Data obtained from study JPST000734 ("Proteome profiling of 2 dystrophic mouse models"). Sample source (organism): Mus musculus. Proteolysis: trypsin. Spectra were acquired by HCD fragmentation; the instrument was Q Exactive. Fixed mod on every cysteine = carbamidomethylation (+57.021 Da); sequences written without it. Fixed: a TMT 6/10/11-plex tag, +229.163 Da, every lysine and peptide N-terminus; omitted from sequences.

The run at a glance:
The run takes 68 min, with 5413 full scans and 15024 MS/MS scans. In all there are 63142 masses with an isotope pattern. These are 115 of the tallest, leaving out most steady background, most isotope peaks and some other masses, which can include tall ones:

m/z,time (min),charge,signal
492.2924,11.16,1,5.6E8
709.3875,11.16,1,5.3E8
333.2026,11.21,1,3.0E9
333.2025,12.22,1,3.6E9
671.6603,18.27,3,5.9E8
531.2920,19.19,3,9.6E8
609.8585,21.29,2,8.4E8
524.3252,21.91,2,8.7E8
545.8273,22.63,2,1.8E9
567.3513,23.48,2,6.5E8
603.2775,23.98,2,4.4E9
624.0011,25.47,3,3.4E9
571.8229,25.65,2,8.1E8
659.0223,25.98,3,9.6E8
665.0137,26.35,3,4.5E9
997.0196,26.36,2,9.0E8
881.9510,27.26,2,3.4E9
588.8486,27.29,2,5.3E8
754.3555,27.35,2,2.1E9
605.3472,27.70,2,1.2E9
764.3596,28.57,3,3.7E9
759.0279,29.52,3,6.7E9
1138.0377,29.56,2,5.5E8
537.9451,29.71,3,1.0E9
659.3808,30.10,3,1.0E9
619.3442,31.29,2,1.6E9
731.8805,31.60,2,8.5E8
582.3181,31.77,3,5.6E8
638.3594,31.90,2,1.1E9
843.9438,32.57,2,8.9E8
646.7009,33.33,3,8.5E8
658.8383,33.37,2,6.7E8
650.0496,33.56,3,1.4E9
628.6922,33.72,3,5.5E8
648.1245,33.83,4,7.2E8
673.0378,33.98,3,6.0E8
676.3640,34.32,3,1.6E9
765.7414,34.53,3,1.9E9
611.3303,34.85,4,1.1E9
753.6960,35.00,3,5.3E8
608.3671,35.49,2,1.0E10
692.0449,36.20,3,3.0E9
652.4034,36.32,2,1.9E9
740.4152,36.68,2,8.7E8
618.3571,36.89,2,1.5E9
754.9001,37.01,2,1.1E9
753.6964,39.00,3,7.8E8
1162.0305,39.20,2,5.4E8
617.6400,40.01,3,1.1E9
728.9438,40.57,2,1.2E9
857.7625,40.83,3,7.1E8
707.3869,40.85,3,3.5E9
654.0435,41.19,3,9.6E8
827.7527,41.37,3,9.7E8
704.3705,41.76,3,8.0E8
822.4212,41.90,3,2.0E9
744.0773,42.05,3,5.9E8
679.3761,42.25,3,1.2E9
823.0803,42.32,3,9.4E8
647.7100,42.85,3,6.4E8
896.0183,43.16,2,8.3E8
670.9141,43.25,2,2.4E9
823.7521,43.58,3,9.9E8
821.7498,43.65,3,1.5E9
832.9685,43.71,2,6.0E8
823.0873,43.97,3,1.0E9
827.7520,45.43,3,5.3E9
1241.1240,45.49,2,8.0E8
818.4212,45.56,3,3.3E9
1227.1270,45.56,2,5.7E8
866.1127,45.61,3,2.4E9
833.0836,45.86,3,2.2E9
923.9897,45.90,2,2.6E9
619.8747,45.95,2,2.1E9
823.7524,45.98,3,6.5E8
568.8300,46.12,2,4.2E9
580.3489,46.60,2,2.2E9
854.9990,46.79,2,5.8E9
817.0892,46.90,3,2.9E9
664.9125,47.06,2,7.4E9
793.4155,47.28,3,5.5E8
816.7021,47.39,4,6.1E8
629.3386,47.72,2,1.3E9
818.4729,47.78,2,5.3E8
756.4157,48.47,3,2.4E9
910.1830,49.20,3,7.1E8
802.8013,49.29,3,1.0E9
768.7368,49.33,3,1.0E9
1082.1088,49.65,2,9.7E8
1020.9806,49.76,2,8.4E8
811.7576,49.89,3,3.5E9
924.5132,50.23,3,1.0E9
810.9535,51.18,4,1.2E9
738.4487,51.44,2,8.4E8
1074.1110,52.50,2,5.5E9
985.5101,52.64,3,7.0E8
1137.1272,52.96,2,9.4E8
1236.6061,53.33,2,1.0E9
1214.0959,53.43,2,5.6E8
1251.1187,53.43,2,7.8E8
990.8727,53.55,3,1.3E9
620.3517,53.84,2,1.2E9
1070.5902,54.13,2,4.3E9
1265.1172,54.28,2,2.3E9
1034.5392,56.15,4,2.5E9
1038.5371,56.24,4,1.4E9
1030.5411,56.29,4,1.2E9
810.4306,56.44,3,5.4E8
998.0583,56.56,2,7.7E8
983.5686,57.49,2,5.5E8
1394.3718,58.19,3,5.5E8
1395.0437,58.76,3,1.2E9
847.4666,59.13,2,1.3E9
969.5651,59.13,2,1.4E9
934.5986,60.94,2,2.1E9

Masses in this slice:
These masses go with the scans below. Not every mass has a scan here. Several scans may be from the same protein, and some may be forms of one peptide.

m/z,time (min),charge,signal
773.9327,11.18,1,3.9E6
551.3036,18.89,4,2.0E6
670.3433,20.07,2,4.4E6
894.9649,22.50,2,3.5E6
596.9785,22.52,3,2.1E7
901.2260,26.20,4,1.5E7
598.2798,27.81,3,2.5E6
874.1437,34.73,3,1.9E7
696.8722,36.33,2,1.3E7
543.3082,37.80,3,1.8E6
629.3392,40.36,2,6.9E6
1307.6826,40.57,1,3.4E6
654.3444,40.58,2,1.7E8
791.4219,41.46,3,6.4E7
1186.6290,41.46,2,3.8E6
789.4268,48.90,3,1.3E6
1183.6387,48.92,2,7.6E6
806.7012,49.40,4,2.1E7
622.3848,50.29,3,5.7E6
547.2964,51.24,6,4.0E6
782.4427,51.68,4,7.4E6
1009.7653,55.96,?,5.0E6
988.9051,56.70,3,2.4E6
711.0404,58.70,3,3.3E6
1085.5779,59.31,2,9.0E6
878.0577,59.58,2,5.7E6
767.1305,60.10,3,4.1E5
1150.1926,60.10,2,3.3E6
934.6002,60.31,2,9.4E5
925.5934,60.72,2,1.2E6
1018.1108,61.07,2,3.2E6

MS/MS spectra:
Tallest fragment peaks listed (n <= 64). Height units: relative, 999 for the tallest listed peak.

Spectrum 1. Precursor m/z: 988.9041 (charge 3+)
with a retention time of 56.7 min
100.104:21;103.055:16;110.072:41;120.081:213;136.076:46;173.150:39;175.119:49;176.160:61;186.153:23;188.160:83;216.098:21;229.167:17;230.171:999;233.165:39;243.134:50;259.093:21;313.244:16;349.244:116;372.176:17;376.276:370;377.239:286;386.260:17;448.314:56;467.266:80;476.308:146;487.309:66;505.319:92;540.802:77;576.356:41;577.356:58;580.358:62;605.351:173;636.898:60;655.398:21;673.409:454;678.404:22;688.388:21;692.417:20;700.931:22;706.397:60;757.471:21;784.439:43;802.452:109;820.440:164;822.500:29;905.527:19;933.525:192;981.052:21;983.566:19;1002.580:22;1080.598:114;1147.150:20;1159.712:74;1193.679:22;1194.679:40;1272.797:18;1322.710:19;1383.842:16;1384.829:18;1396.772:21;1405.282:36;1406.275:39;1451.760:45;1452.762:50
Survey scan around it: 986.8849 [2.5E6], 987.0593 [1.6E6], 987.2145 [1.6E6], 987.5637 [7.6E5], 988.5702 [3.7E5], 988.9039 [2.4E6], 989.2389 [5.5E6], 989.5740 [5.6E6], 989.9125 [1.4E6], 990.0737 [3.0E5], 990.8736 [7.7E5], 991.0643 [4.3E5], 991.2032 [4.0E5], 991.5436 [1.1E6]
Ranking: {"FVETNLFLEEIQIKEPAEK": "near certain, 99%"}
Source protein: N-terminal kinase-like protein (Scyl1, Q9EQC5)
Marked peaks: 230.17 is whole tag | 673.41 is y4 | 376.28 is y1 | 377.24 is b1 | 120.08 is immonium F | 933.53 is b6 | 605.35 is b3 | 820.44 is b5 | 476.31 is b2 | 349.24 is a1 | 1080.60 is b7 | 802.45 is y5 | 505.32 is y2 | 1159.71 is y6 | 487.31 is y2-H2O | 580.36 is y6++ | 706.40 is b4 | 636.90 is y7++ | 577.36 is a3 | 448.31 is a2 | 243.13 is int(LE) | 1452.76 is b10 13C | 1451.76 is b10 | 784.44 is y5-H2O | 576.36 is y3 | 700.93 is y8++ | 678.40 is a4 | 1193.68 is b8 | 757.47 is y9++ | 655.40 is y4-H2O | 216.10 is int(TN) | 688.39 is b4-H2O | 259.09 is int(EE) | 692.42 is y8-NH3++ | 1322.71 is b9 | 905.53 is a6 | 1272.80 is y7 | 372.18 is int(LEE)

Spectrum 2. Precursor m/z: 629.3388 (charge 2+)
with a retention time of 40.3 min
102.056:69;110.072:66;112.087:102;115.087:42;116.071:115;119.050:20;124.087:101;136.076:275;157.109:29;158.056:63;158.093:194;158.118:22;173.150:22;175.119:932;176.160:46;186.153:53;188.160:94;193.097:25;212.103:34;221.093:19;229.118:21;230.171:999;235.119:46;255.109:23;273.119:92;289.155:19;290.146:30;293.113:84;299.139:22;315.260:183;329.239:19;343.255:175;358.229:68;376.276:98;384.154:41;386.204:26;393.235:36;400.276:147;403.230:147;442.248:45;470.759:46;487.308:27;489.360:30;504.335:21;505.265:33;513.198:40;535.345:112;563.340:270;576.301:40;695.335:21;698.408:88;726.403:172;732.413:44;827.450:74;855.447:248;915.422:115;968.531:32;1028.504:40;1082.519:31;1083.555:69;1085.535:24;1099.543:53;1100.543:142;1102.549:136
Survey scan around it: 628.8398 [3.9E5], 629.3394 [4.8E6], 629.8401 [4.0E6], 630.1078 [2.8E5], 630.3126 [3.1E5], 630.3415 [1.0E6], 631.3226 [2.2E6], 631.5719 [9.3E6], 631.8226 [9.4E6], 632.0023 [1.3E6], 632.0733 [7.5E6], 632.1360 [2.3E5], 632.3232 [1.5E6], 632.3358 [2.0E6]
Ranking: {"IGYYEIDR": "near certain, 99%"}
Source protein: Serine/threonine-protein kinase SIK3 (Sik3, Q6P4S6)
Marked peaks: 230.17 is whole tag | 175.12 is y1 | 136.08 is immonium Y | 563.34 is b3 | 855.45 is b5 | 158.09 is y1-NH3 | 315.26 is a1 | 343.26 is b1 | 726.40 is b4 | 400.28 is b2 | 403.23 is y3 | 915.42 is y7 | 535.35 is a3 | 112.09 is immonium R-NH3 | 273.12 is y2-NH3 | 698.41 is a4 | 293.11 is int(YE) | 827.45 is a5 | 1083.56 is b7 | 102.06 is immonium E | 384.15 is int(GYY) | 513.20 is int(GYYE) | 968.53 is b6 | 290.15 is y2 | 157.11 is y1-H2O | 386.20 is y3-NH3 | 193.10 is int(GY-CO) | 695.34 is y5 | 229.12 is int(ID) | 221.09 is int(GY)

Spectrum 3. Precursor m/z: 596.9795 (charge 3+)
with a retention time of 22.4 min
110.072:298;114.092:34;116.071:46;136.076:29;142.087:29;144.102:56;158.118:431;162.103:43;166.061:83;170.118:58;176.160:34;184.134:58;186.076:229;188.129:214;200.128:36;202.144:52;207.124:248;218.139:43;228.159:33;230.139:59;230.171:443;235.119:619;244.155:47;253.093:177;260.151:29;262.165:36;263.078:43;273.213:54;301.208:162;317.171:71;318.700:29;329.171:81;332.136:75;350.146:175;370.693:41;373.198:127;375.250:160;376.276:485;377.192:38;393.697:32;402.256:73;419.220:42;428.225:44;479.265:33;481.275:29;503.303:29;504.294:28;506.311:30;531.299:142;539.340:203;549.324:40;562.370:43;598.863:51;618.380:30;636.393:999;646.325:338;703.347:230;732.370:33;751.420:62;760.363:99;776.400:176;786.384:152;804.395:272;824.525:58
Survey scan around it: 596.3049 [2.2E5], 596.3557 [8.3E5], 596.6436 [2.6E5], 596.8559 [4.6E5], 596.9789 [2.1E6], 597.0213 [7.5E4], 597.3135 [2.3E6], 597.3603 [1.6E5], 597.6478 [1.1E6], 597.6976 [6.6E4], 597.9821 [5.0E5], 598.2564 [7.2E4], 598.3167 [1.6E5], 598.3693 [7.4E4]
Ranking: {"ATEDGTPHDPYK": "near certain, 99%"}
Source protein: Oxysterol-binding protein 1 (Osbp, Q3B7Z2)
Marked peaks: 636.39 is y3 | 235.12 is int(PH) | 376.28 is y1 | 230.17 is whole tag | 646.33 is b4 | 110.07 is immonium H | 804.40 is b6 | 207.12 is int(PH-CO) | 703.35 is b5 | 539.34 is y2 | 253.09 is int(HD) | 776.40 is a6 | 350.15 is int(PHD) | 301.21 is b1 | 786.38 is b6-H2O | 531.30 is b3 | 402.26 is b2 | 751.42 is y4 | 273.21 is a1 | 618.38 is y3-H2O | 503.30 is a3 | 318.70 is y3++ | 136.08 is immonium Y

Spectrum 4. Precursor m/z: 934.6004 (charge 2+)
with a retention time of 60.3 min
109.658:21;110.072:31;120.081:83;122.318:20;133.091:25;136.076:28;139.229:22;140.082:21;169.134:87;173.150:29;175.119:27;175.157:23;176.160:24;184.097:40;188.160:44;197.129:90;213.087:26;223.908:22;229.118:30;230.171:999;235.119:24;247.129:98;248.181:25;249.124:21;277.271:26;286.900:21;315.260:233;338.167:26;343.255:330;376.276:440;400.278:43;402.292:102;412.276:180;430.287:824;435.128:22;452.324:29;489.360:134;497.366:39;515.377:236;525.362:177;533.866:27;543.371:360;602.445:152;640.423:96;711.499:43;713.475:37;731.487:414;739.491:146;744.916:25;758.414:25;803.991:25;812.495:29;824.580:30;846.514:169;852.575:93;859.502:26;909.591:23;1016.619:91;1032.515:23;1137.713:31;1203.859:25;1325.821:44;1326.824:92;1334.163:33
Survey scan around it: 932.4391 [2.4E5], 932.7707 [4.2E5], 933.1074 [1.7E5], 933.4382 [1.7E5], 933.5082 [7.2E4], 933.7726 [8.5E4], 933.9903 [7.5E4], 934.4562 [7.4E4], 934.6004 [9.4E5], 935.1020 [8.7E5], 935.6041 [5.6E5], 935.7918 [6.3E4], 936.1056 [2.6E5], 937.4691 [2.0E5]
Ranking: {"ISLPVIGLDELLK": "near certain, 99%"}
Source protein: Sarcoplasmic/endoplasmic reticulum calcium ATPase 1 (Atp2a1, Q8R429)
Marked peaks: 230.17 is whole tag | 430.29 is b2 | 376.28 is y1 | 731.49 is y4 | 543.37 is b3 | 343.26 is b1 | 515.38 is a3 | 315.26 is a1 | 412.28 is b2-H2O | 525.36 is b3-H2O | 846.51 is y5 | 602.45 is y3 | 739.49 is b5 | 489.36 is y2 | 402.29 is a2 | 640.42 is b4 | 852.58 is b6 | 1016.62 is y7 | 197.13 is int(PV) | 169.13 is int(PV-CO) | 1325.82 is y10 | 711.50 is a5 | 713.48 is y4-H2O | 1137.71 is b9 | 824.58 is a6 | 229.12 is int(LD) | 909.59 is b7

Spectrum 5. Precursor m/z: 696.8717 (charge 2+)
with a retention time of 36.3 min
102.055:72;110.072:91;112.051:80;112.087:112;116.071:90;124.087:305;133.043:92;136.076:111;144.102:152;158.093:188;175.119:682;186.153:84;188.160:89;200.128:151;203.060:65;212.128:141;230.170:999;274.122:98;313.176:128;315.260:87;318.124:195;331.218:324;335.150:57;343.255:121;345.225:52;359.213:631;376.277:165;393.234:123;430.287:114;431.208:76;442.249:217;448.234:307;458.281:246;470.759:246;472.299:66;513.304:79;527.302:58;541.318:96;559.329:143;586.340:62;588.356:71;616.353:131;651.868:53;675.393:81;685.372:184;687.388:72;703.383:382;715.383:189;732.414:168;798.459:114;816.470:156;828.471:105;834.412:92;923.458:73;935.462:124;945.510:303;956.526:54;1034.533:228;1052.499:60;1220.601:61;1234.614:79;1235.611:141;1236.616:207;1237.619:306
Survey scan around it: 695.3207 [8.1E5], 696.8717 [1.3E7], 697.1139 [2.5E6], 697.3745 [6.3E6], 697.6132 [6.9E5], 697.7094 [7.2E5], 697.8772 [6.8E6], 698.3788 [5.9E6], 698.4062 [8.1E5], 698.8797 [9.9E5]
Ranking: {"EVTGSIQ[Deamidated]LCR": "near certain, 99%"}
Source protein: Sarcoplasmic/endoplasmic reticulum calcium ATPase 1 (Atp2a1, Q8R429)
Marked peaks: 230.17 is whole tag | 175.12 is y1 | 359.21 is b1 | 703.38 is b5 | 331.22 is a1 | 448.23 is y3 | 945.51 is b7 | 458.28 is b2 | 1034.53 is y9 | 318.12 is y2-NH3 | 158.09 is y1-NH3 | 685.37 is b5-H2O | 816.47 is b6 | 559.33 is b3 | 616.35 is b4 | 935.46 is y8 | 798.46 is b6-H2O | 430.29 is a2 | 112.09 is immonium R-NH3 | 274.12 is int(LC) | 541.32 is b3-H2O | 133.04 is immonium C(cam) | 834.41 is y7 | 675.39 is a5 | 431.21 is y3-NH3 | 102.06 is immonium E | 588.36 is a4 | 335.15 is y2

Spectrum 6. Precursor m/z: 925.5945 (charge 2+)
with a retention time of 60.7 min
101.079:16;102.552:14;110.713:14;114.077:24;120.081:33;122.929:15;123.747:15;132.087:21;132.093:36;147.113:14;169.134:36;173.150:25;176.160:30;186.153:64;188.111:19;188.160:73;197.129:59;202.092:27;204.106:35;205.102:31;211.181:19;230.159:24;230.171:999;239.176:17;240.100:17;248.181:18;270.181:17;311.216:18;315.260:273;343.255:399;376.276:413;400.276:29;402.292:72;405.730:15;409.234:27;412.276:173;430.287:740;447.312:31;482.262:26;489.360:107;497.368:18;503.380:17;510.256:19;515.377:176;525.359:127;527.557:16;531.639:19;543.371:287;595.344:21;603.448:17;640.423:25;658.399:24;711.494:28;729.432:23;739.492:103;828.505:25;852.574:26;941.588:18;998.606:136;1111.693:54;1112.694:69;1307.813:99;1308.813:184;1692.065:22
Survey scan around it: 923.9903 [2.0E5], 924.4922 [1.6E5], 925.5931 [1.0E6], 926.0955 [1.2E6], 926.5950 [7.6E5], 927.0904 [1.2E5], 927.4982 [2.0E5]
Compared with scan 4, this peptide measures about 18.01 Da lighter. The peaks in common include scan 4's b1, b2, b3, b4, b5, b6, y1 and y2. Shifted by that mass: scan 4's y5 to 828.51, y7 to 998.61, y10 to 1307.81.
Ranking: {"ISLPVIGLD[Dehydrated]ELLK": "likely, 75%", "ISLPVIGLDE[Dehydrated]LLK": "long shot, 15%"}
These differ only in where the modification sits.
Source protein: Sarcoplasmic/endoplasmic reticulum calcium ATPase 1 (Atp2a1, Q8R429)
Marked peaks (top candidate): 230.17 is whole tag | 430.29 is b2 | 376.28 is y1 | 343.26 is b1 | 543.37 is b3 | 315.26 is a1 | 515.38 is a3 | 412.28 is b2-H2O | 998.61 is y7 | 525.36 is b3-H2O | 489.36 is y2 | 739.49 is b5 | 1307.81 is y10 | 402.29 is a2 | 1112.69 is y8 13C | 197.13 is int(PV) | 1111.69 is y8 | 169.13 is int(PV-CO) | 711.49 is a5 | 852.57 is b6 | 828.51 is y5 | 640.42 is b4 | 941.59 is y6 | 270.18 is int(VIG)

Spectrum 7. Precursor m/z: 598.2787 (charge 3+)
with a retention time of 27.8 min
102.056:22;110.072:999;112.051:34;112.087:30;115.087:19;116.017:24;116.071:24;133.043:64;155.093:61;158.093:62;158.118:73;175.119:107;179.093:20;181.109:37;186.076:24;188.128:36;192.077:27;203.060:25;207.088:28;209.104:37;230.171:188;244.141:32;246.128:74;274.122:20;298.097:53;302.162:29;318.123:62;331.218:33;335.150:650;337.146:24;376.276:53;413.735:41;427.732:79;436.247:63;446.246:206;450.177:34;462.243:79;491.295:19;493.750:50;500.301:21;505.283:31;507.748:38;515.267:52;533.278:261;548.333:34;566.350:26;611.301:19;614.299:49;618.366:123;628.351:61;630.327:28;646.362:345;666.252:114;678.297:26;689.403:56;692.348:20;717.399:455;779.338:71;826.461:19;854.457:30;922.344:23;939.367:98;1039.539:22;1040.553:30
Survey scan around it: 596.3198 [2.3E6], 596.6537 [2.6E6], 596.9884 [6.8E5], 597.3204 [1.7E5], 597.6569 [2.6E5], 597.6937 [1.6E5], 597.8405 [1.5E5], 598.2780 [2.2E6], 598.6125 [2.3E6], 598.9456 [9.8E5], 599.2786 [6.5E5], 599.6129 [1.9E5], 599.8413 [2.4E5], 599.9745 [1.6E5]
Ranking: {"TDSLAHCISEDCR": "near certain, 99%"}
Source protein: ADP-ribose glycohydrolase OARD1 (Oard1, Q8R5F3)
Marked peaks: 110.07 is immonium H | 335.15 is y2 | 717.40 is b5 | 646.36 is b4 | 533.28 is b3 | 446.25 is b2 | 230.17 is whole tag | 618.37 is a4 | 666.25 is y5 | 175.12 is y1 | 939.37 is y7 | 427.73 is b6++ | 246.13 is int(CI-CO) | 779.34 is y6 | 133.04 is immonium C(cam) | 158.09 is y1-NH3 | 318.12 is y2-NH3 | 628.35 is b4-H2O | 689.40 is a5 | 298.10 is int(HC) | 515.27 is b3-H2O | 507.75 is b7++ | 209.10 is int(AH) | 181.11 is int(AH-CO) | 450.18 is y3 | 331.22 is b1 | 505.28 is a3 | 854.46 is b6 | 112.09 is immonium R-NH3 | 922.34 is y7-NH3 | 102.06 is immonium E | 274.12 is int(CI) | 826.46 is a6

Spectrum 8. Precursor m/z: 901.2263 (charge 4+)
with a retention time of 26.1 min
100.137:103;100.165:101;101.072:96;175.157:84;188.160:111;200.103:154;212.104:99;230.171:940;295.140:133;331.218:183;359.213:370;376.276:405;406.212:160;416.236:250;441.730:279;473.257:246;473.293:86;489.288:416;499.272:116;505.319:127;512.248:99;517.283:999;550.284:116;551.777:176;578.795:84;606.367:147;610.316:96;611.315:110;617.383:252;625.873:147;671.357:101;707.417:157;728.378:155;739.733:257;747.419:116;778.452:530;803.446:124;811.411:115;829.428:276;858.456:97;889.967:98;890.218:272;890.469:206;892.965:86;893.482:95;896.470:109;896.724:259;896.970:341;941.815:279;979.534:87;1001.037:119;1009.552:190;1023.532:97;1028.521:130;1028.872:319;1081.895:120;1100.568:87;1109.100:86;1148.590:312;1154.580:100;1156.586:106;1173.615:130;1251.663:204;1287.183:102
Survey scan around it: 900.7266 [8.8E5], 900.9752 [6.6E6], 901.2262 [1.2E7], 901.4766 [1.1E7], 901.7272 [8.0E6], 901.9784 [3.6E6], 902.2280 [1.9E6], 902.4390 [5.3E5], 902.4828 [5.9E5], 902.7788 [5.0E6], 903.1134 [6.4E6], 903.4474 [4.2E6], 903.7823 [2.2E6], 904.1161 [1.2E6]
Ranking: {"EGTPGGTAQAGVEAQPARAENEKDATTEK via the M+1 peak": "near certain, 99%"}
Source protein: Ryanodine receptor 1 (Ryr1, E9PZQ0)
Marked peaks: 517.28 is b3 | 230.17 is whole tag | 778.45 is y5 | 489.29 is a3 | 376.28 is y1 | 359.21 is b1 | 896.97 is prec-NH3++++ 13C | 1028.87 is y26+++ | 941.82 is b24+++ | 829.43 is b7 | 896.72 is prec-NH3++++ | 739.73 is y16+++ | 416.24 is b2 | 1251.66 is y19++ | 1009.55 is y14++ | 331.22 is a1 | 707.42 is y4 | 728.38 is b6 | 200.10 is int(AQ) | 625.87 is y7++ | 606.37 is y3 | 1028.52 is b9 | 1173.62 is y17++ | 505.32 is y2 | 1001.04 is y14-NH3++ | 747.42 is y9++ | 499.27 is b3-H2O | 811.41 is b7-H2O | 896.47 is prec-H2O++++ | 1156.59 is b11 | 1287.18 is y20++ | 671.36 is b5 | 212.10 is int(PGG) | 512.25 is int(PGGTAQ) | 858.46 is y20+++ | 101.07 is immonium Q | 893.48 is y6 | 1109.10 is y16++ | 473.29 is int(KD)

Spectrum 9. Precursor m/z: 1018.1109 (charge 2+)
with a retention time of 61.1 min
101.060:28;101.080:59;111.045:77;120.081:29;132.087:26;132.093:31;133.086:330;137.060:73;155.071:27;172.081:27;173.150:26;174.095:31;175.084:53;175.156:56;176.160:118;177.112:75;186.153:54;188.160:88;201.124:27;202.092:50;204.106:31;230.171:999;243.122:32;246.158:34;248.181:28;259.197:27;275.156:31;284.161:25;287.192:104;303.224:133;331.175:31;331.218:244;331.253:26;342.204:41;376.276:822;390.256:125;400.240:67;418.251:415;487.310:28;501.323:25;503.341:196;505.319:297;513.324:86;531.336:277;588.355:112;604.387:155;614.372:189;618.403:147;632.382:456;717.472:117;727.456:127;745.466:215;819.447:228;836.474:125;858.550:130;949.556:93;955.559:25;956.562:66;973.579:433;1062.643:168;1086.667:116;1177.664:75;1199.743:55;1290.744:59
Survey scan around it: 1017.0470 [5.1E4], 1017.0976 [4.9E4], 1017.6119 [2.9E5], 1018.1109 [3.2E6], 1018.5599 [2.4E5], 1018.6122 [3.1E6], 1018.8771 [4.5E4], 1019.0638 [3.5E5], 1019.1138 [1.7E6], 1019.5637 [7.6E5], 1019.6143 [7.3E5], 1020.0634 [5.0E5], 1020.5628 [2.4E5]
Ranking: unassigned

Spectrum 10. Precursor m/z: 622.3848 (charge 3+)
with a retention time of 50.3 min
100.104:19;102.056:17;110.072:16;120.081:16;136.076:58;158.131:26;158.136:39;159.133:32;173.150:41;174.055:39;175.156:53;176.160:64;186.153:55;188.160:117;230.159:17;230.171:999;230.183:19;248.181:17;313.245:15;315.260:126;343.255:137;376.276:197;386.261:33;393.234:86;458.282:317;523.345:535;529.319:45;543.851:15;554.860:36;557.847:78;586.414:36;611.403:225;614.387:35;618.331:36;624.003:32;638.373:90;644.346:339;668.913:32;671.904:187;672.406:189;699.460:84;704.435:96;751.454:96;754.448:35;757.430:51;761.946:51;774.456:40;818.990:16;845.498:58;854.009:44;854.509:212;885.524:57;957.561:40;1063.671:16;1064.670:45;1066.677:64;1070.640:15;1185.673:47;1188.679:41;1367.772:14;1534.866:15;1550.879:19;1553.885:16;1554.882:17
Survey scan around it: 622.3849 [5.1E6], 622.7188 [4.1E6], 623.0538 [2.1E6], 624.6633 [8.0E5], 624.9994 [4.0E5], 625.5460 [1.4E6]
Ranking: {"IDADLKLDFK": "near certain, 99%"}
Source protein: GMP reductase 1 (Gmpr, Q9DCZ1)
Marked peaks: 230.17 is whole tag | 523.35 is y2 | 644.35 is b4 | 458.28 is b2 | 611.40 is y6++ | 376.28 is y1 | 672.41 is b8++ 13C | 671.90 is b8++ | 343.26 is b1 | 315.26 is a1 | 751.45 is y4 | 704.44 is y8++ | 638.37 is y3 | 699.46 is int(DLKL) | 557.85 is b6++ | 761.95 is y9++ | 757.43 is b5 | 529.32 is b3 | 554.86 is y5++ | 614.39 is b7++ | 668.91 is y7++ | 120.08 is immonium F

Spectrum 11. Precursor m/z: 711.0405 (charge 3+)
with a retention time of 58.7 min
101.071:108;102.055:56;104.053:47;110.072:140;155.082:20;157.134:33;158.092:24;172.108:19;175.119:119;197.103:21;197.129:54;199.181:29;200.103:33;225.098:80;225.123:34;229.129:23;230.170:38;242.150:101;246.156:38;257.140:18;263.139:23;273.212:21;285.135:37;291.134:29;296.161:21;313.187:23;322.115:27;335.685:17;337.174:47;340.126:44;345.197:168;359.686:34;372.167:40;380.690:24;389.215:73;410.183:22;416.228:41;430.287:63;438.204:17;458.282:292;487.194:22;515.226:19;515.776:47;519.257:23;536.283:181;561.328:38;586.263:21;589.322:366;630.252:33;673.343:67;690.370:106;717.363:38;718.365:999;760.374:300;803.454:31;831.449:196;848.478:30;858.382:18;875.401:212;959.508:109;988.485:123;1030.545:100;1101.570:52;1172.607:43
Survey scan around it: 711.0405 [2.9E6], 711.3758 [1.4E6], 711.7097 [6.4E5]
Ranking: {"DLMELQALIDSHFE[Methyl]AR": "very likely, 90%"}
Source protein: Troponin T, fast skeletal muscle (Tnnt3, Q9QZ47)
Marked peaks: 718.37 is b4 | 589.32 is b3 | 760.37 is y6 | 458.28 is b2 | 875.40 is y7 | 831.45 is b5 | 536.28 is y4 | 345.20 is b1 | 110.07 is immonium H | 988.49 is y8 | 175.12 is y1 | 959.51 is b6 | 101.07 is immonium Q | 690.37 is a4 | 242.15 is int(LQ) | 1030.55 is b7 | 225.10 is int(SH) | 389.22 is y3 | 673.34 is y5 | 430.29 is a2 | 102.06 is immonium E | 1101.57 is y9 | 337.17 is y5++ | 104.05 is immonium M | 340.13 is int(DSH) | 1172.61 is y10 | 372.17 is int(SHF) | 561.33 is a3 | 230.17 is whole tag | 246.16 is y2 | 285.14 is int(HF) | 200.10 is int(QA) | 803.45 is a5 | 291.13 is int(FE[Methyl]) | 322.12 is int(DSH-H2O) | 158.09 is y1-NH3 | 380.69 is y6++ | 263.14 is int(FE[Methyl]-CO) | 519.26 is y4-NH3 | 313.19 is int(LQA) | 229.13 is y2-NH3 | 487.19 is int(DSHF) | 197.10 is int(SH-CO) | 515.23 is int(SHFE[Methyl]) | 172.11 is int(QA-CO) | 858.38 is y7-NH3 | 257.14 is int(HF-CO) | 438.20 is y7++

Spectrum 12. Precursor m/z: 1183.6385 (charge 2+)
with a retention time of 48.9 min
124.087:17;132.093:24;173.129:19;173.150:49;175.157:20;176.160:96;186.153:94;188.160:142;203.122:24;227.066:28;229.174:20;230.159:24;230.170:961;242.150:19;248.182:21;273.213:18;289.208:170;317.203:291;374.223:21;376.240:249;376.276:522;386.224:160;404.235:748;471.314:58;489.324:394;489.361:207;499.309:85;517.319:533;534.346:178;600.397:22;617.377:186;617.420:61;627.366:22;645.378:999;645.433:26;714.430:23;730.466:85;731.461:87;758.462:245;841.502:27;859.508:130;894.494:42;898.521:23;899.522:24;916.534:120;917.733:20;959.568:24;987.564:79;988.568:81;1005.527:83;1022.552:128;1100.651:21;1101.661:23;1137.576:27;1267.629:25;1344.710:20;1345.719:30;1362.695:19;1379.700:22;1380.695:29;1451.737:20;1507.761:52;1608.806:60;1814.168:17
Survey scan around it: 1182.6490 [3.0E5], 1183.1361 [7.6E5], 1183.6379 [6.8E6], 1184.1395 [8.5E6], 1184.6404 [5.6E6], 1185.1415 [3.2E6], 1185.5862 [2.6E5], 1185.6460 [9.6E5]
Ranking: {"SSIQITGALEDQM[Dioxidation]NQLK": "very likely, 90%"}
Source protein: Alpha-actinin-2 (Actn2, Q9JI91)
Marked peaks: 645.38 is b4 | 230.17 is whole tag | 404.24 is b2 | 517.32 is b3 | 376.28 is y1 | 489.32 is a3 | 317.20 is b1 | 376.24 is a2 | 758.46 is b5 | 489.36 is y2 | 289.21 is a1 | 386.22 is b2-H2O | 859.51 is b6 | 1022.55 is y6 | 916.53 is b7 | 731.46 is y4 | 730.47 is a5 | 499.31 is b3-H2O | 1005.53 is y6-NH3 | 988.57 is b8 13C | 987.56 is b8 | 617.42 is y3 | 1608.81 is y12 | 1507.76 is y11 | 894.49 is y5 | 1345.72 is b11 13C | 1380.70 is y9 13C | 1137.58 is y7 | 841.50 is b6-H2O | 899.52 is b7-H2O 13C | 959.57 is a8 | 898.52 is b7-H2O | 714.43 is y4-NH3 | 1101.66 is b9 13C | 627.37 is b4-H2O | 600.40 is y3-NH3 | 1379.70 is y9 | 1100.65 is b9 | 1344.71 is b11 | 242.15 is int(IQ)

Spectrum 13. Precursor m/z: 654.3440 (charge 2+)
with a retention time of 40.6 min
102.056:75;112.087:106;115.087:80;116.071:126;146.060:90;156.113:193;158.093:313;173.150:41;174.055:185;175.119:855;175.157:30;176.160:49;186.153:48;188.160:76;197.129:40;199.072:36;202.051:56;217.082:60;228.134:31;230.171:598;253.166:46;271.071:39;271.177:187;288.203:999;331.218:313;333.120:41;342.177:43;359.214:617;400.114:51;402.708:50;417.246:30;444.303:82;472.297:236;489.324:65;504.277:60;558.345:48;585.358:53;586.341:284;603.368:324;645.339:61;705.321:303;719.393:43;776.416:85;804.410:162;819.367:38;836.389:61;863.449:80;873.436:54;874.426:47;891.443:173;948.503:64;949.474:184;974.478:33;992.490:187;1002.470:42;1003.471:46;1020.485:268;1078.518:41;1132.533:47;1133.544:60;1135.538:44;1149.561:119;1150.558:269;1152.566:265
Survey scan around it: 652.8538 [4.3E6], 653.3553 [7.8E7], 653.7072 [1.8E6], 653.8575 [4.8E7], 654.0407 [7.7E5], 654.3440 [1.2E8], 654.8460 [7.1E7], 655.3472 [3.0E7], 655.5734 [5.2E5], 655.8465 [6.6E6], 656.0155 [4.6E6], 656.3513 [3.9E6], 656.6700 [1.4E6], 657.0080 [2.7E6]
Ranking: {"ELNW[Dioxidation]SELR": "very likely, 90%"}
Source protein: Glycerol-3-phosphate dehydrogenase, mitochondrial (Gpd2, Q64521)
Marked peaks: 288.20 is y2 | 175.12 is y1 | 359.21 is b1 | 230.17 is whole tag | 158.09 is y1-NH3 | 331.22 is a1 | 705.32 is y5-NH3 | 586.34 is b3 | 1020.49 is b6 | 472.30 is b2 | 271.18 is y2-NH3 | 992.49 is a6 | 949.47 is y7 | 891.44 is b5 | 804.41 is b4 | 112.09 is immonium R-NH3 | 776.42 is a4 | 444.30 is a2 | 863.45 is a5 | 102.06 is immonium E | 836.39 is y6 | 645.34 is prec-H2O++ | 217.08 is int(SE) | 504.28 is y4 | 873.44 is b5-H2O | 558.35 is a3 | 1003.47 is b6-H2O 13C | 1002.47 is b6-H2O | 333.12 is int(NW[Dioxidation]) | 819.37 is y6-NH3 | 199.07 is int(SE-H2O) | 228.13 is int(LN) | 417.25 is y3

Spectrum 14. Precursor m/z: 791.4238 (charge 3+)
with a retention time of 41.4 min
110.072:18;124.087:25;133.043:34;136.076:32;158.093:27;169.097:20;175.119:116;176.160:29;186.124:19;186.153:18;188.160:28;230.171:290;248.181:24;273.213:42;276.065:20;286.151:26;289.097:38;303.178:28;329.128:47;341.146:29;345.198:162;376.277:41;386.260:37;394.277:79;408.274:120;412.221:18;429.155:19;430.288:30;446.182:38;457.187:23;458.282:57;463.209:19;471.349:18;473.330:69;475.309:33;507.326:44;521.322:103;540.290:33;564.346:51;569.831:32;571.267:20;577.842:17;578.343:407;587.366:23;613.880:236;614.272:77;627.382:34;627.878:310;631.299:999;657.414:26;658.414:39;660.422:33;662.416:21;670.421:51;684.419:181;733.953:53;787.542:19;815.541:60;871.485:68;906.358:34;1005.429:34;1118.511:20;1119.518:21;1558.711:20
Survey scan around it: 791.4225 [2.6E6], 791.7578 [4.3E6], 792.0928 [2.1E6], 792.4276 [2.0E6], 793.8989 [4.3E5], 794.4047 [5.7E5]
Ranking: {"DLKPENVLVCDPACQR": "near certain, 99%"}
Source protein: Serine/threonine-protein kinase SBK2 (Sbk2, P0C5K1)
Marked peaks: 631.30 is y5 | 578.34 is b6++ | 627.88 is b7++ | 230.17 is whole tag | 684.42 is b8++ | 345.20 is b1 | 408.27 is b3++ | 175.12 is y1 | 521.32 is b5++ | 614.27 is y5-NH3 | 871.49 is b11++ | 815.54 is b3 | 458.28 is b2 | 733.95 is b9++ | 329.13 is int(PAC) | 446.18 is y3-NH3 | 289.10 is int(CQ) | 1005.43 is y8 | 906.36 is y7 | 133.04 is immonium C(cam) | 569.83 is b6-NH3++ | 430.29 is a2 | 341.15 is int(PEN) | 303.18 is y2 | 158.09 is y1-NH3 | 286.15 is y2-NH3 | 457.19 is int(PACQ) | 1119.52 is y9 13C | 276.07 is int(CD) | 1118.51 is y9 | 169.10 is int(PA) | 463.21 is y3 | 787.54 is a3 | 471.35 is int(LK)

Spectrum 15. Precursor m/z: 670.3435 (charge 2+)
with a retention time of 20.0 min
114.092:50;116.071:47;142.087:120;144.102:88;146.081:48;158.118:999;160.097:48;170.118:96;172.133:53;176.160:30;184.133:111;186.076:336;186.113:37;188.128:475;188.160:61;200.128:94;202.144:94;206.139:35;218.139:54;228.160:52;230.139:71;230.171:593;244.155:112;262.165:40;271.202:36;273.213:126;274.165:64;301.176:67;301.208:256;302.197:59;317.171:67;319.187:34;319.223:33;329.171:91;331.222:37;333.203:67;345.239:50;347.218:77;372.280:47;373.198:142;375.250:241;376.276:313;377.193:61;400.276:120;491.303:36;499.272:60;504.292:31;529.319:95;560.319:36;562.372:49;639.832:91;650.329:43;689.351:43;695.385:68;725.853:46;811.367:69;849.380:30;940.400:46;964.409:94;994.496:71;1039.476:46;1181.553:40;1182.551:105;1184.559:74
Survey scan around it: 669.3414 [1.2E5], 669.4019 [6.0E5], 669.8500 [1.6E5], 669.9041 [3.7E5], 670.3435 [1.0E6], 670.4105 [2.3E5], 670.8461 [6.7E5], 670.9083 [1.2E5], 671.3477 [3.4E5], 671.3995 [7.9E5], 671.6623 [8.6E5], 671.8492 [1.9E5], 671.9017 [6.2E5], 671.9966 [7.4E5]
Ranking: {"AVECCDK": "near certain, 99%"}
Source protein: Peptidyl-prolyl cis-trans isomerase FKBP5 (Fkbp5, Q64378)
Marked peaks: 230.17 is whole tag | 376.28 is y1 | 301.21 is b1 | 273.21 is a1 | 400.28 is b2 | 529.32 is b3 | 964.41 is b6 | 811.37 is y4 | 372.28 is a2 | 940.40 is y5 | 1039.48 is y6 | 689.35 is b4 | 491.30 is y2 | 849.38 is b5

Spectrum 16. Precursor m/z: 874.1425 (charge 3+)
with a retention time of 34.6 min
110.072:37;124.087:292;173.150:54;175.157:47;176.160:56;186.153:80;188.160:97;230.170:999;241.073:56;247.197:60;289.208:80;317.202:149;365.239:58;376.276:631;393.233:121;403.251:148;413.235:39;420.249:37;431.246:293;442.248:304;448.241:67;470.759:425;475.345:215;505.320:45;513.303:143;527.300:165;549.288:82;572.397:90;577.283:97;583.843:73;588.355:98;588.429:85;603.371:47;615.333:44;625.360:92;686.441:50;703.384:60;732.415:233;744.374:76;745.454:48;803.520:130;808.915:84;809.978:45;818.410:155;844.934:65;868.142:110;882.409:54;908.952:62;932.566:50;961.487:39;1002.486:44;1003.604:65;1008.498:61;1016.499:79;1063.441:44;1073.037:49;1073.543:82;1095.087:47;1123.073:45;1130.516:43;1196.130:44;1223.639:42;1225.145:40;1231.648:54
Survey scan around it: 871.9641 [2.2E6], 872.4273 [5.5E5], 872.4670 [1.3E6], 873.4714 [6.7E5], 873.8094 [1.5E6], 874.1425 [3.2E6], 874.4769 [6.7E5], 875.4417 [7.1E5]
Ranking: {"SNPSEQEEKEAESQLVK via the M+1 peak": "near certain, 99%"}
Source protein: DnaJ homolog subfamily C member 3 (Dnajc3, Q91YW3)
Marked peaks: 230.17 is whole tag | 376.28 is y1 | 431.25 is b2 | 475.35 is y2 | 317.20 is b1 | 403.25 is a2 | 803.52 is y5 | 588.43 is y3 | 808.92 is b10++ | 1073.54 is b15++ 13C | 289.21 is a1 | 1016.50 is b14++ | 744.37 is b5 | 1003.60 is y7 | 908.95 is b12++ | 932.57 is y6 | 1073.04 is b15++ | 745.45 is y9++ | 1095.09 is y15++ | 809.98 is y10++ | 615.33 is b4 | 1130.52 is b8 | 413.24 is b2-H2O

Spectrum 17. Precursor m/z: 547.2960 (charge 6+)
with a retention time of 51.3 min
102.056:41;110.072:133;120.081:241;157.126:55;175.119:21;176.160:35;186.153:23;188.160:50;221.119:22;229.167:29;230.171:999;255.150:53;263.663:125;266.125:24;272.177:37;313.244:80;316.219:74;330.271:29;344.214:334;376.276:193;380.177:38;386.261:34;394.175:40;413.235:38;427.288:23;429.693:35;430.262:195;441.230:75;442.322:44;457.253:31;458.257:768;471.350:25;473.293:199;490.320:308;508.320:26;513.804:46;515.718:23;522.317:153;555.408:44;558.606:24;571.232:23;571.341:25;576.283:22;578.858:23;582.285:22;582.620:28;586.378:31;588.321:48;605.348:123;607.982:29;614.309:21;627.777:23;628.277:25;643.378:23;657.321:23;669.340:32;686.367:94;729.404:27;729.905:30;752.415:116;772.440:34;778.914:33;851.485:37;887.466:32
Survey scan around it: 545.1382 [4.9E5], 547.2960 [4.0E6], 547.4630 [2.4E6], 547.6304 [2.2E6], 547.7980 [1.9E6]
Ranking: {"NNIDKLEGDHQLIQEALVFDNK plus a calcium ion in place of two protons (+37.947 Da), site not determined": "very likely, 90%"}
Source protein: Alpha-actinin-2 (Actn2, Q9JI91)
Marked peaks: 230.17 is whole tag | 458.26 is b2 | 344.21 is b1 | 490.32 is y2 | 120.08 is immonium F | 473.29 is y2-NH3 | 430.26 is a2 | 376.28 is y1 | 522.32 is b5++ | 110.07 is immonium H | 605.35 is y3 | 752.42 is y4 | 686.37 is b4 | 441.23 is b2-NH3 | 316.22 is a1 | 588.32 is y3-NH3 | 513.80 is b5-NH3++ | 102.06 is immonium E | 851.49 is y5 | 778.91 is y11++ | 669.34 is b4-NH3 | 586.38 is int(IDK) | 729.91 is b9++ 13C | 607.98 is y13+++ | 729.40 is b9++ | 571.34 is b3 | 471.35 is int(KL) | 266.13 is int(HQ) | 578.86 is b6++ | 643.38 is b7++ | 657.32 is y9-NH3++

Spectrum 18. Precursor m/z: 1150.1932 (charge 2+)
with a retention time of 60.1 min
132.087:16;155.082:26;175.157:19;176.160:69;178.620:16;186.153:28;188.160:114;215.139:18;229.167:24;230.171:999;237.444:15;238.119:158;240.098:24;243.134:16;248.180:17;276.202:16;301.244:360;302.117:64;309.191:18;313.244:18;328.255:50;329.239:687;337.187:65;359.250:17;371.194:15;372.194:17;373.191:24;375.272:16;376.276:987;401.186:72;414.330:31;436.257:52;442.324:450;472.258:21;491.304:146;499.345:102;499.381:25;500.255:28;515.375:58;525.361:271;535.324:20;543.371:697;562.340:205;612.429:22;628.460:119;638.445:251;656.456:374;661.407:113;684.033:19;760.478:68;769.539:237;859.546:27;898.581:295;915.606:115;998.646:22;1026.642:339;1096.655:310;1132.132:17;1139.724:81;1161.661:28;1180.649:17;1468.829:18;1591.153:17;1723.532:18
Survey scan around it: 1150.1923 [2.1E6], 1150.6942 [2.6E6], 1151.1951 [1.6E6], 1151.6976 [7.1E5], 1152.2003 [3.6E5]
Ranking: {"VLTILEQIPGM[Oxidation]VVVADK": "near certain, 99%"}
Source protein: Putative phospholipase B-like 2 (Plbd2, Q3TCN2)
Marked peaks: 230.17 is whole tag | 376.28 is y1 | 543.37 is b3 | 329.24 is b1 | 442.32 is b2 | 656.46 is b4 | 301.24 is a1 | 1026.64 is b7 | 1096.66 is y9-CH4SO | 898.58 is b6 | 525.36 is b3-H2O | 638.45 is b4-H2O | 769.54 is b5 | 562.34 is y3 | 491.30 is y2 | 628.46 is a4 | 661.41 is y4 | 1139.72 is b8 | 401.19 is int(PGM[Oxidation]V) | 760.48 is y5 | 302.12 is int(PGM[Oxidation]) | 515.38 is a3 | 414.33 is a2 | 500.26 is int(PGM[Oxidation]VV) | 859.55 is y6 | 155.08 is int(PG) | 998.65 is a7 | 215.14 is int(LT) | 359.25 is y1-NH3 | 243.13 is int(LE) | 371.19 is int(LEQ)

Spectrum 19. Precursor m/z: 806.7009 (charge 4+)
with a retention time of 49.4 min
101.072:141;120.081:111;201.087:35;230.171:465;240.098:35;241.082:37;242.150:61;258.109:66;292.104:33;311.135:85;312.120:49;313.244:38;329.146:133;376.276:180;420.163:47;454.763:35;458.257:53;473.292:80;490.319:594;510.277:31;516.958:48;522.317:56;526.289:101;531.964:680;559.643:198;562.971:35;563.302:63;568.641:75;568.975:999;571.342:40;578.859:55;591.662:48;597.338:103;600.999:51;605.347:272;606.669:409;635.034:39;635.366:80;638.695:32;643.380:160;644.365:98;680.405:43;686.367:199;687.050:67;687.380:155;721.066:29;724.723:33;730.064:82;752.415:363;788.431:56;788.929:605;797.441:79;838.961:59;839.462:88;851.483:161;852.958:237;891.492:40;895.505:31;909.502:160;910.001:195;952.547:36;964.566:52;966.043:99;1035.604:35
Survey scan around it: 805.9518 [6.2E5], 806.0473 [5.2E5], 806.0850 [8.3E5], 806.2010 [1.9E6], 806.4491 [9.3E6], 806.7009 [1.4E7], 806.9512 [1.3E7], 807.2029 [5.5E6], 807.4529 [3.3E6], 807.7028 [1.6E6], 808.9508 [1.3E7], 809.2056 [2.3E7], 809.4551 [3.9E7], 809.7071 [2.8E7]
Ranking: {"NNIDKLEGDHQ[Ammonia-loss]LIQEALVFDNK": "long shot, 30%"}
Source protein: Alpha-actinin-2 (Actn2, Q9JI91), if the peptide is right
Marked peaks: 788.93 is b10-H2O++ | 490.32 is y2 | 230.17 is whole tag | 752.42 is y4 | 605.35 is y3 | 686.37 is b4 | 376.28 is y1 | 851.48 is y5 | 643.38 is b7++ | 687.38 is b14+++ | 101.07 is immonium Q | 329.15 is int(QEA) | 120.08 is immonium F | 311.14 is int(QEA-H2O) | 473.29 is y2-NH3 | 522.32 is b5++ | 578.86 is b6++ | 458.26 is b2 | 964.57 is y6 | 571.34 is b3 | 1035.60 is y7

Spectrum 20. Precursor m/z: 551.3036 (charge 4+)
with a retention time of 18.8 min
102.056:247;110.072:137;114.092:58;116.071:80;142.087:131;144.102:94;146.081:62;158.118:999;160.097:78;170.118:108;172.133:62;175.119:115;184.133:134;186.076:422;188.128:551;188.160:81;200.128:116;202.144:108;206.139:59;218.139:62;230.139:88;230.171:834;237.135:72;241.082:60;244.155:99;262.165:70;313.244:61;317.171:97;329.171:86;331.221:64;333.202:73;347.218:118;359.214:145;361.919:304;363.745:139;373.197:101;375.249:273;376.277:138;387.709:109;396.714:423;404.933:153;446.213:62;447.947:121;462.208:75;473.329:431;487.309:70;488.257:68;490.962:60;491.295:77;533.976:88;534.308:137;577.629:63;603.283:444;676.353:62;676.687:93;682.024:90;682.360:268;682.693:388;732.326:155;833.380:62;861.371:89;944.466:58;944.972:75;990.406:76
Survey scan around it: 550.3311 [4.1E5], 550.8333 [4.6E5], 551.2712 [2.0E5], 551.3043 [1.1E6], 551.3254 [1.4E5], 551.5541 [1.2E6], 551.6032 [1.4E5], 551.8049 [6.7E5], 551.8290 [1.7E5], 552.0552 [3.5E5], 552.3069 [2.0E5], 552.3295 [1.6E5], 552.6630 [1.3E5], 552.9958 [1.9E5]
Ranking: {"EEDEEEEKPRPK": "near certain, 99%"}
Source protein: Troponin T, fast skeletal muscle (Tnnt3, Q9QZ47)
Marked peaks: 230.17 is whole tag | 603.28 is b3 | 473.33 is y2 | 361.92 is y5+++ | 102.06 is immonium E | 732.33 is b4 | 404.93 is y6+++ | 359.21 is b1 | 363.75 is y4++ | 376.28 is y1 | 534.31 is y9+++ 13C | 447.95 is y7+++ | 861.37 is b5 | 533.98 is y9+++ | 491.30 is y8+++ 13C | 990.41 is b6 | 488.26 is b2 | 331.22 is a1 | 833.38 is a5 | 490.96 is y8+++

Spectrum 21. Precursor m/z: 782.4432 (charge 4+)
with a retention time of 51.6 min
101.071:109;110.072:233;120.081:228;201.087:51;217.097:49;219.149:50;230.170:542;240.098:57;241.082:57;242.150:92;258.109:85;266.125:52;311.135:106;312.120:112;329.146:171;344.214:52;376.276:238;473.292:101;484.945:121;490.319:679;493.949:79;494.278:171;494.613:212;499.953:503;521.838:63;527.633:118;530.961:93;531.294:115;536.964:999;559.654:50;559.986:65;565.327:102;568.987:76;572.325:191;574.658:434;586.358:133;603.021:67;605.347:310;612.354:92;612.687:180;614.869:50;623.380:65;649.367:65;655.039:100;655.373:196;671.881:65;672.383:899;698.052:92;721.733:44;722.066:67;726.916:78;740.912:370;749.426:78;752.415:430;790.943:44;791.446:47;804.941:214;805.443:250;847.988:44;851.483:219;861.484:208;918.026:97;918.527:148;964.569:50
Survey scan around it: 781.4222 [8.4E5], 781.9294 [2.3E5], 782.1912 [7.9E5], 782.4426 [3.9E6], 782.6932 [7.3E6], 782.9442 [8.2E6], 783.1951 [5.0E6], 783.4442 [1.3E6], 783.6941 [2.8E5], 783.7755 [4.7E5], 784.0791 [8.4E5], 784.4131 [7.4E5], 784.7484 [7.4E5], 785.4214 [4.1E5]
Against scan 17, this peptide measures about 151.99 Da lighter. Shared peaks include that scan's b1, y1, y2, y3, y4 and y5.
Ranking: {"NIDKLEGDHQLIQEALVFDNK": "near certain, 99%"}
Source protein: Alpha-actinin-2 (Actn2, Q9JI91)
Marked peaks: 536.96 is b10+++ | 672.38 is b8++ | 490.32 is y2 | 230.17 is whole tag | 574.66 is b11+++ | 752.42 is y4 | 740.91 is b9++ | 605.35 is y3 | 805.44 is b10++ 13C | 376.28 is y1 | 110.07 is immonium H | 120.08 is immonium F | 851.48 is y5 | 804.94 is b10++ | 494.61 is b9+++ 13C | 861.48 is b11++ | 655.37 is b13+++ 13C | 572.33 is b3 | 612.69 is b12+++ 13C | 329.15 is int(QEA) | 494.28 is b9+++ | 918.53 is b12++ 13C | 586.36 is b6++ | 101.07 is immonium Q | 311.14 is int(QEA-H2O) | 473.29 is y2-NH3 | 655.04 is b13+++ | 918.03 is b12++ | 242.15 is int(QL) | 698.05 is b14+++ | 612.35 is b12+++ | 258.11 is int(QE) | 722.07 is b15+++ 13C | 521.84 is b5++ | 240.10 is int(QE-H2O) | 344.21 is b1 | 266.13 is int(HQ) | 201.09 is int(EA) | 614.87 is b7++ | 964.57 is y6 | 721.73 is b15+++

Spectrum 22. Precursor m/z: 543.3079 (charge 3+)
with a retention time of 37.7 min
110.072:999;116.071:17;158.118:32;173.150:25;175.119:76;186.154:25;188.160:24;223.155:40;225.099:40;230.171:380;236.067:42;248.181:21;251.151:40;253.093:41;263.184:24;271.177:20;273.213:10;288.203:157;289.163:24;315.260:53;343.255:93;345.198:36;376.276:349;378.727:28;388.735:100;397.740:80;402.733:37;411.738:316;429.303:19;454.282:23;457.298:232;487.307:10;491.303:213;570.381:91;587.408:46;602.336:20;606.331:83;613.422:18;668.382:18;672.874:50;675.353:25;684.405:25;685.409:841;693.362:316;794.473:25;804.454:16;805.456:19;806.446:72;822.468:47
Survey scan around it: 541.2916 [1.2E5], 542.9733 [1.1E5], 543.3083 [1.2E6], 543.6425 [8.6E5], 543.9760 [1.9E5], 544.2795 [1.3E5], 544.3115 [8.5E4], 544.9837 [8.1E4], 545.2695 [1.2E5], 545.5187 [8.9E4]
Ranking: {"LNIDHLSDDK": "near certain, 99%"}
Source protein: Troponin T, fast skeletal muscle (Tnnt3, Q9QZ47)
Marked peaks: 110.07 is immonium H | 685.41 is b4 | 230.17 is whole tag | 376.28 is y1 | 693.36 is y4 | 411.74 is b5++ | 457.30 is b2 | 491.30 is y2 | 343.26 is b1 | 570.38 is b3 | 606.33 is y3 | 806.45 is y5 | 315.26 is a1 | 822.47 is b5 | 253.09 is int(DH) | 223.16 is int(HL-CO) | 251.15 is int(HL) | 225.10 is int(DH-CO) | 402.73 is b5-H2O++ | 794.47 is a5 | 675.35 is y4-H2O | 429.30 is a2 | 668.38 is b4-NH3 | 804.45 is b5-H2O

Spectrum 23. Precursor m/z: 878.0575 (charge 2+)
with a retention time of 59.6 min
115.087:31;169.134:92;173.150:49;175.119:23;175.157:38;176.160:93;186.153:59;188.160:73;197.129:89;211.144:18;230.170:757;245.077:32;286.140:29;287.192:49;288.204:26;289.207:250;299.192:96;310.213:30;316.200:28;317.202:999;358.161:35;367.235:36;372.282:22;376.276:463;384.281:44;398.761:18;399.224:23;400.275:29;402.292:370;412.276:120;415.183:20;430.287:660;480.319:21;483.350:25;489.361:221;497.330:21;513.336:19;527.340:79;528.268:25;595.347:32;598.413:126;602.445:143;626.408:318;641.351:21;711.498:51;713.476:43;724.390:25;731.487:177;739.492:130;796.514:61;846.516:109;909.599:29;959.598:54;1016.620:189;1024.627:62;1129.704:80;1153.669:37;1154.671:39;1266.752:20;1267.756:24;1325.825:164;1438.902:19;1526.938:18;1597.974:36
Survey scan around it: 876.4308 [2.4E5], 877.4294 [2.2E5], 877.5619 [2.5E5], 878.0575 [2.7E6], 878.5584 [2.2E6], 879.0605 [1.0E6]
Relative to scan 4, this peptide measures about 113.09 Da lighter. Recurring here: scan 4's y1, y2, y3, y4, y5, y7 and y10. Shifted by that mass: scan 4's b2 to 317.20 (b1 here), b3 to 430.29 (b2 here), b4 to 527.34 (b3 here), b5 to 626.41 (b4 here), b6 to 739.49 (b5 here).
Ranking: {"SLPVIGLDELLK": "near certain, 99%"}
Source protein: Sarcoplasmic/endoplasmic reticulum calcium ATPase 1 (Atp2a1, Q8R429)
Marked peaks: 317.20 is b1 | 230.17 is whole tag | 430.29 is b2 | 376.28 is y1 | 402.29 is a2 | 626.41 is b4 | 289.21 is a1 | 489.36 is y2 | 1016.62 is y7 | 731.49 is y4 | 1325.83 is y10 | 602.45 is y3 | 739.49 is b5 | 598.41 is a4 | 412.28 is b2-H2O | 846.52 is y5 | 169.13 is int(PV-CO) | 197.13 is int(PV) | 1129.70 is y8 | 527.34 is b3 | 1024.63 is b8 | 796.51 is b6 | 959.60 is y6 | 711.50 is a5 | 713.48 is y4-H2O | 1154.67 is b9 13C | 1153.67 is b9 | 367.24 is int(PVIG) | 358.16 is int(LDE) | 245.08 is int(DE) | 595.35 is int(PVIGLD) | 310.21 is int(LPV) | 286.14 is int(GLD) | 909.60 is b7 | 1267.76 is b10 13C | 399.22 is int(IGLD) | 480.32 is int(PVIGL) | 415.18 is int(GLDE) | 1266.75 is b10 | 1438.90 is y11 | 211.14 is int(LP)

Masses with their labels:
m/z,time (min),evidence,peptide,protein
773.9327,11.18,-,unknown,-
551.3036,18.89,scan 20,EEDEEEEKPRPK,Tnnt3
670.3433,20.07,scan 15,AVECCDK,Fkbp5
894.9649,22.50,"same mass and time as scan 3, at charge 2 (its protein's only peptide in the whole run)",ATEDGTPHDPYK,Osbp (rests on one peptide)
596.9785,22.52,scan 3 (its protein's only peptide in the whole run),ATEDGTPHDPYK,Osbp (rests on one peptide)
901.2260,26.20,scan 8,EGTPGGTAQAGVEAQPARAENEKDATTEK via the M+1 peak,Ryr1
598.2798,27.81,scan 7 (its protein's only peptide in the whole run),TDSLAHCISEDCR,Oard1 (rests on one peptide)
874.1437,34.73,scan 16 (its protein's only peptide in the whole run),SNPSEQEEKEAESQLVK via the M+1 peak,Dnajc3 (rests on one peptide)
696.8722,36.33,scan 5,EVTGSIQ[Deamidated]LCR,Atp2a1
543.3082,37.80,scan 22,LNIDHLSDDK,Tnnt3
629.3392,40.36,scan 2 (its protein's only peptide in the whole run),IGYYEIDR,Sik3 (rests on one peptide)
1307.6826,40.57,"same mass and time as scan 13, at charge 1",ELNW[Dioxidation]SELR,Gpd2
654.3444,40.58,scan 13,ELNW[Dioxidation]SELR,Gpd2
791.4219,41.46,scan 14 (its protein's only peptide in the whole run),DLKPENVLVCDPACQR,Sbk2 (rests on one peptide)
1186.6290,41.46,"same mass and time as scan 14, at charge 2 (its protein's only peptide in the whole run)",DLKPENVLVCDPACQR,Sbk2 (rests on one peptide)
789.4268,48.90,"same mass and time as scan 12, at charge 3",SSIQITGALEDQM[Dioxidation]NQLK,Actn2
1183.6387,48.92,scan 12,SSIQITGALEDQM[Dioxidation]NQLK,Actn2
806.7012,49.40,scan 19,NNIDKLEGDHQ[Ammonia-loss]LIQEALVFDNK (only a guess),"Actn2, if the peptide is right"
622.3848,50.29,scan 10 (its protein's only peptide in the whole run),IDADLKLDFK,Gmpr (rests on one peptide)
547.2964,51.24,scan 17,"NNIDKLEGDHQLIQEALVFDNK plus a calcium ion in place of two protons (+37.947 Da), site not determined",Actn2
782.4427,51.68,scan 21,NIDKLEGDHQLIQEALVFDNK,Actn2
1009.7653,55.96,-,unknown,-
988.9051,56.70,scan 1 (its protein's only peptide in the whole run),FVETNLFLEEIQIKEPAEK,Scyl1 (rests on one peptide)
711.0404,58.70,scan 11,DLMELQALIDSHFE[Methyl]AR,Tnnt3
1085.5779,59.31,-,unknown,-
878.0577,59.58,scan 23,SLPVIGLDELLK,Atp2a1
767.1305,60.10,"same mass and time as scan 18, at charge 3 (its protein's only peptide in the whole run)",VLTILEQIPGM[Oxidation]VVVADK,Plbd2 (rests on one peptide)
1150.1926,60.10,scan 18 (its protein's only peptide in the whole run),VLTILEQIPGM[Oxidation]VVVADK,Plbd2 (rests on one peptide)
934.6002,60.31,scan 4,ISLPVIGLDELLK,Atp2a1
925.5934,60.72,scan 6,ISLPVIGLD[Dehydrated]ELLK (site uncertain),Atp2a1
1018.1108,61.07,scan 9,unknown,-

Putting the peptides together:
- Scans 4, 5, 6 and 23: 3 peptides of Sarcoplasmic/endoplasmic reticulum calcium ATPase 1 (Atp2a1, Q8R429). These scans cover residues 606-615 and 973-985 of its 994 residues.
- Scans 11, 20 and 22: 3 peptides of Troponin T, fast skeletal muscle (Tnnt3, Q9QZ47). These scans cover residues 45-56, 81-96 and 200-209 of its 272 residues.
- Scans 12, 17 and 21: 3 peptides of Alpha-actinin-2 (Actn2, Q9JI91). These scans cover residues 663-679 and 690-711 of its 894 residues. Scan 19 may belong here too.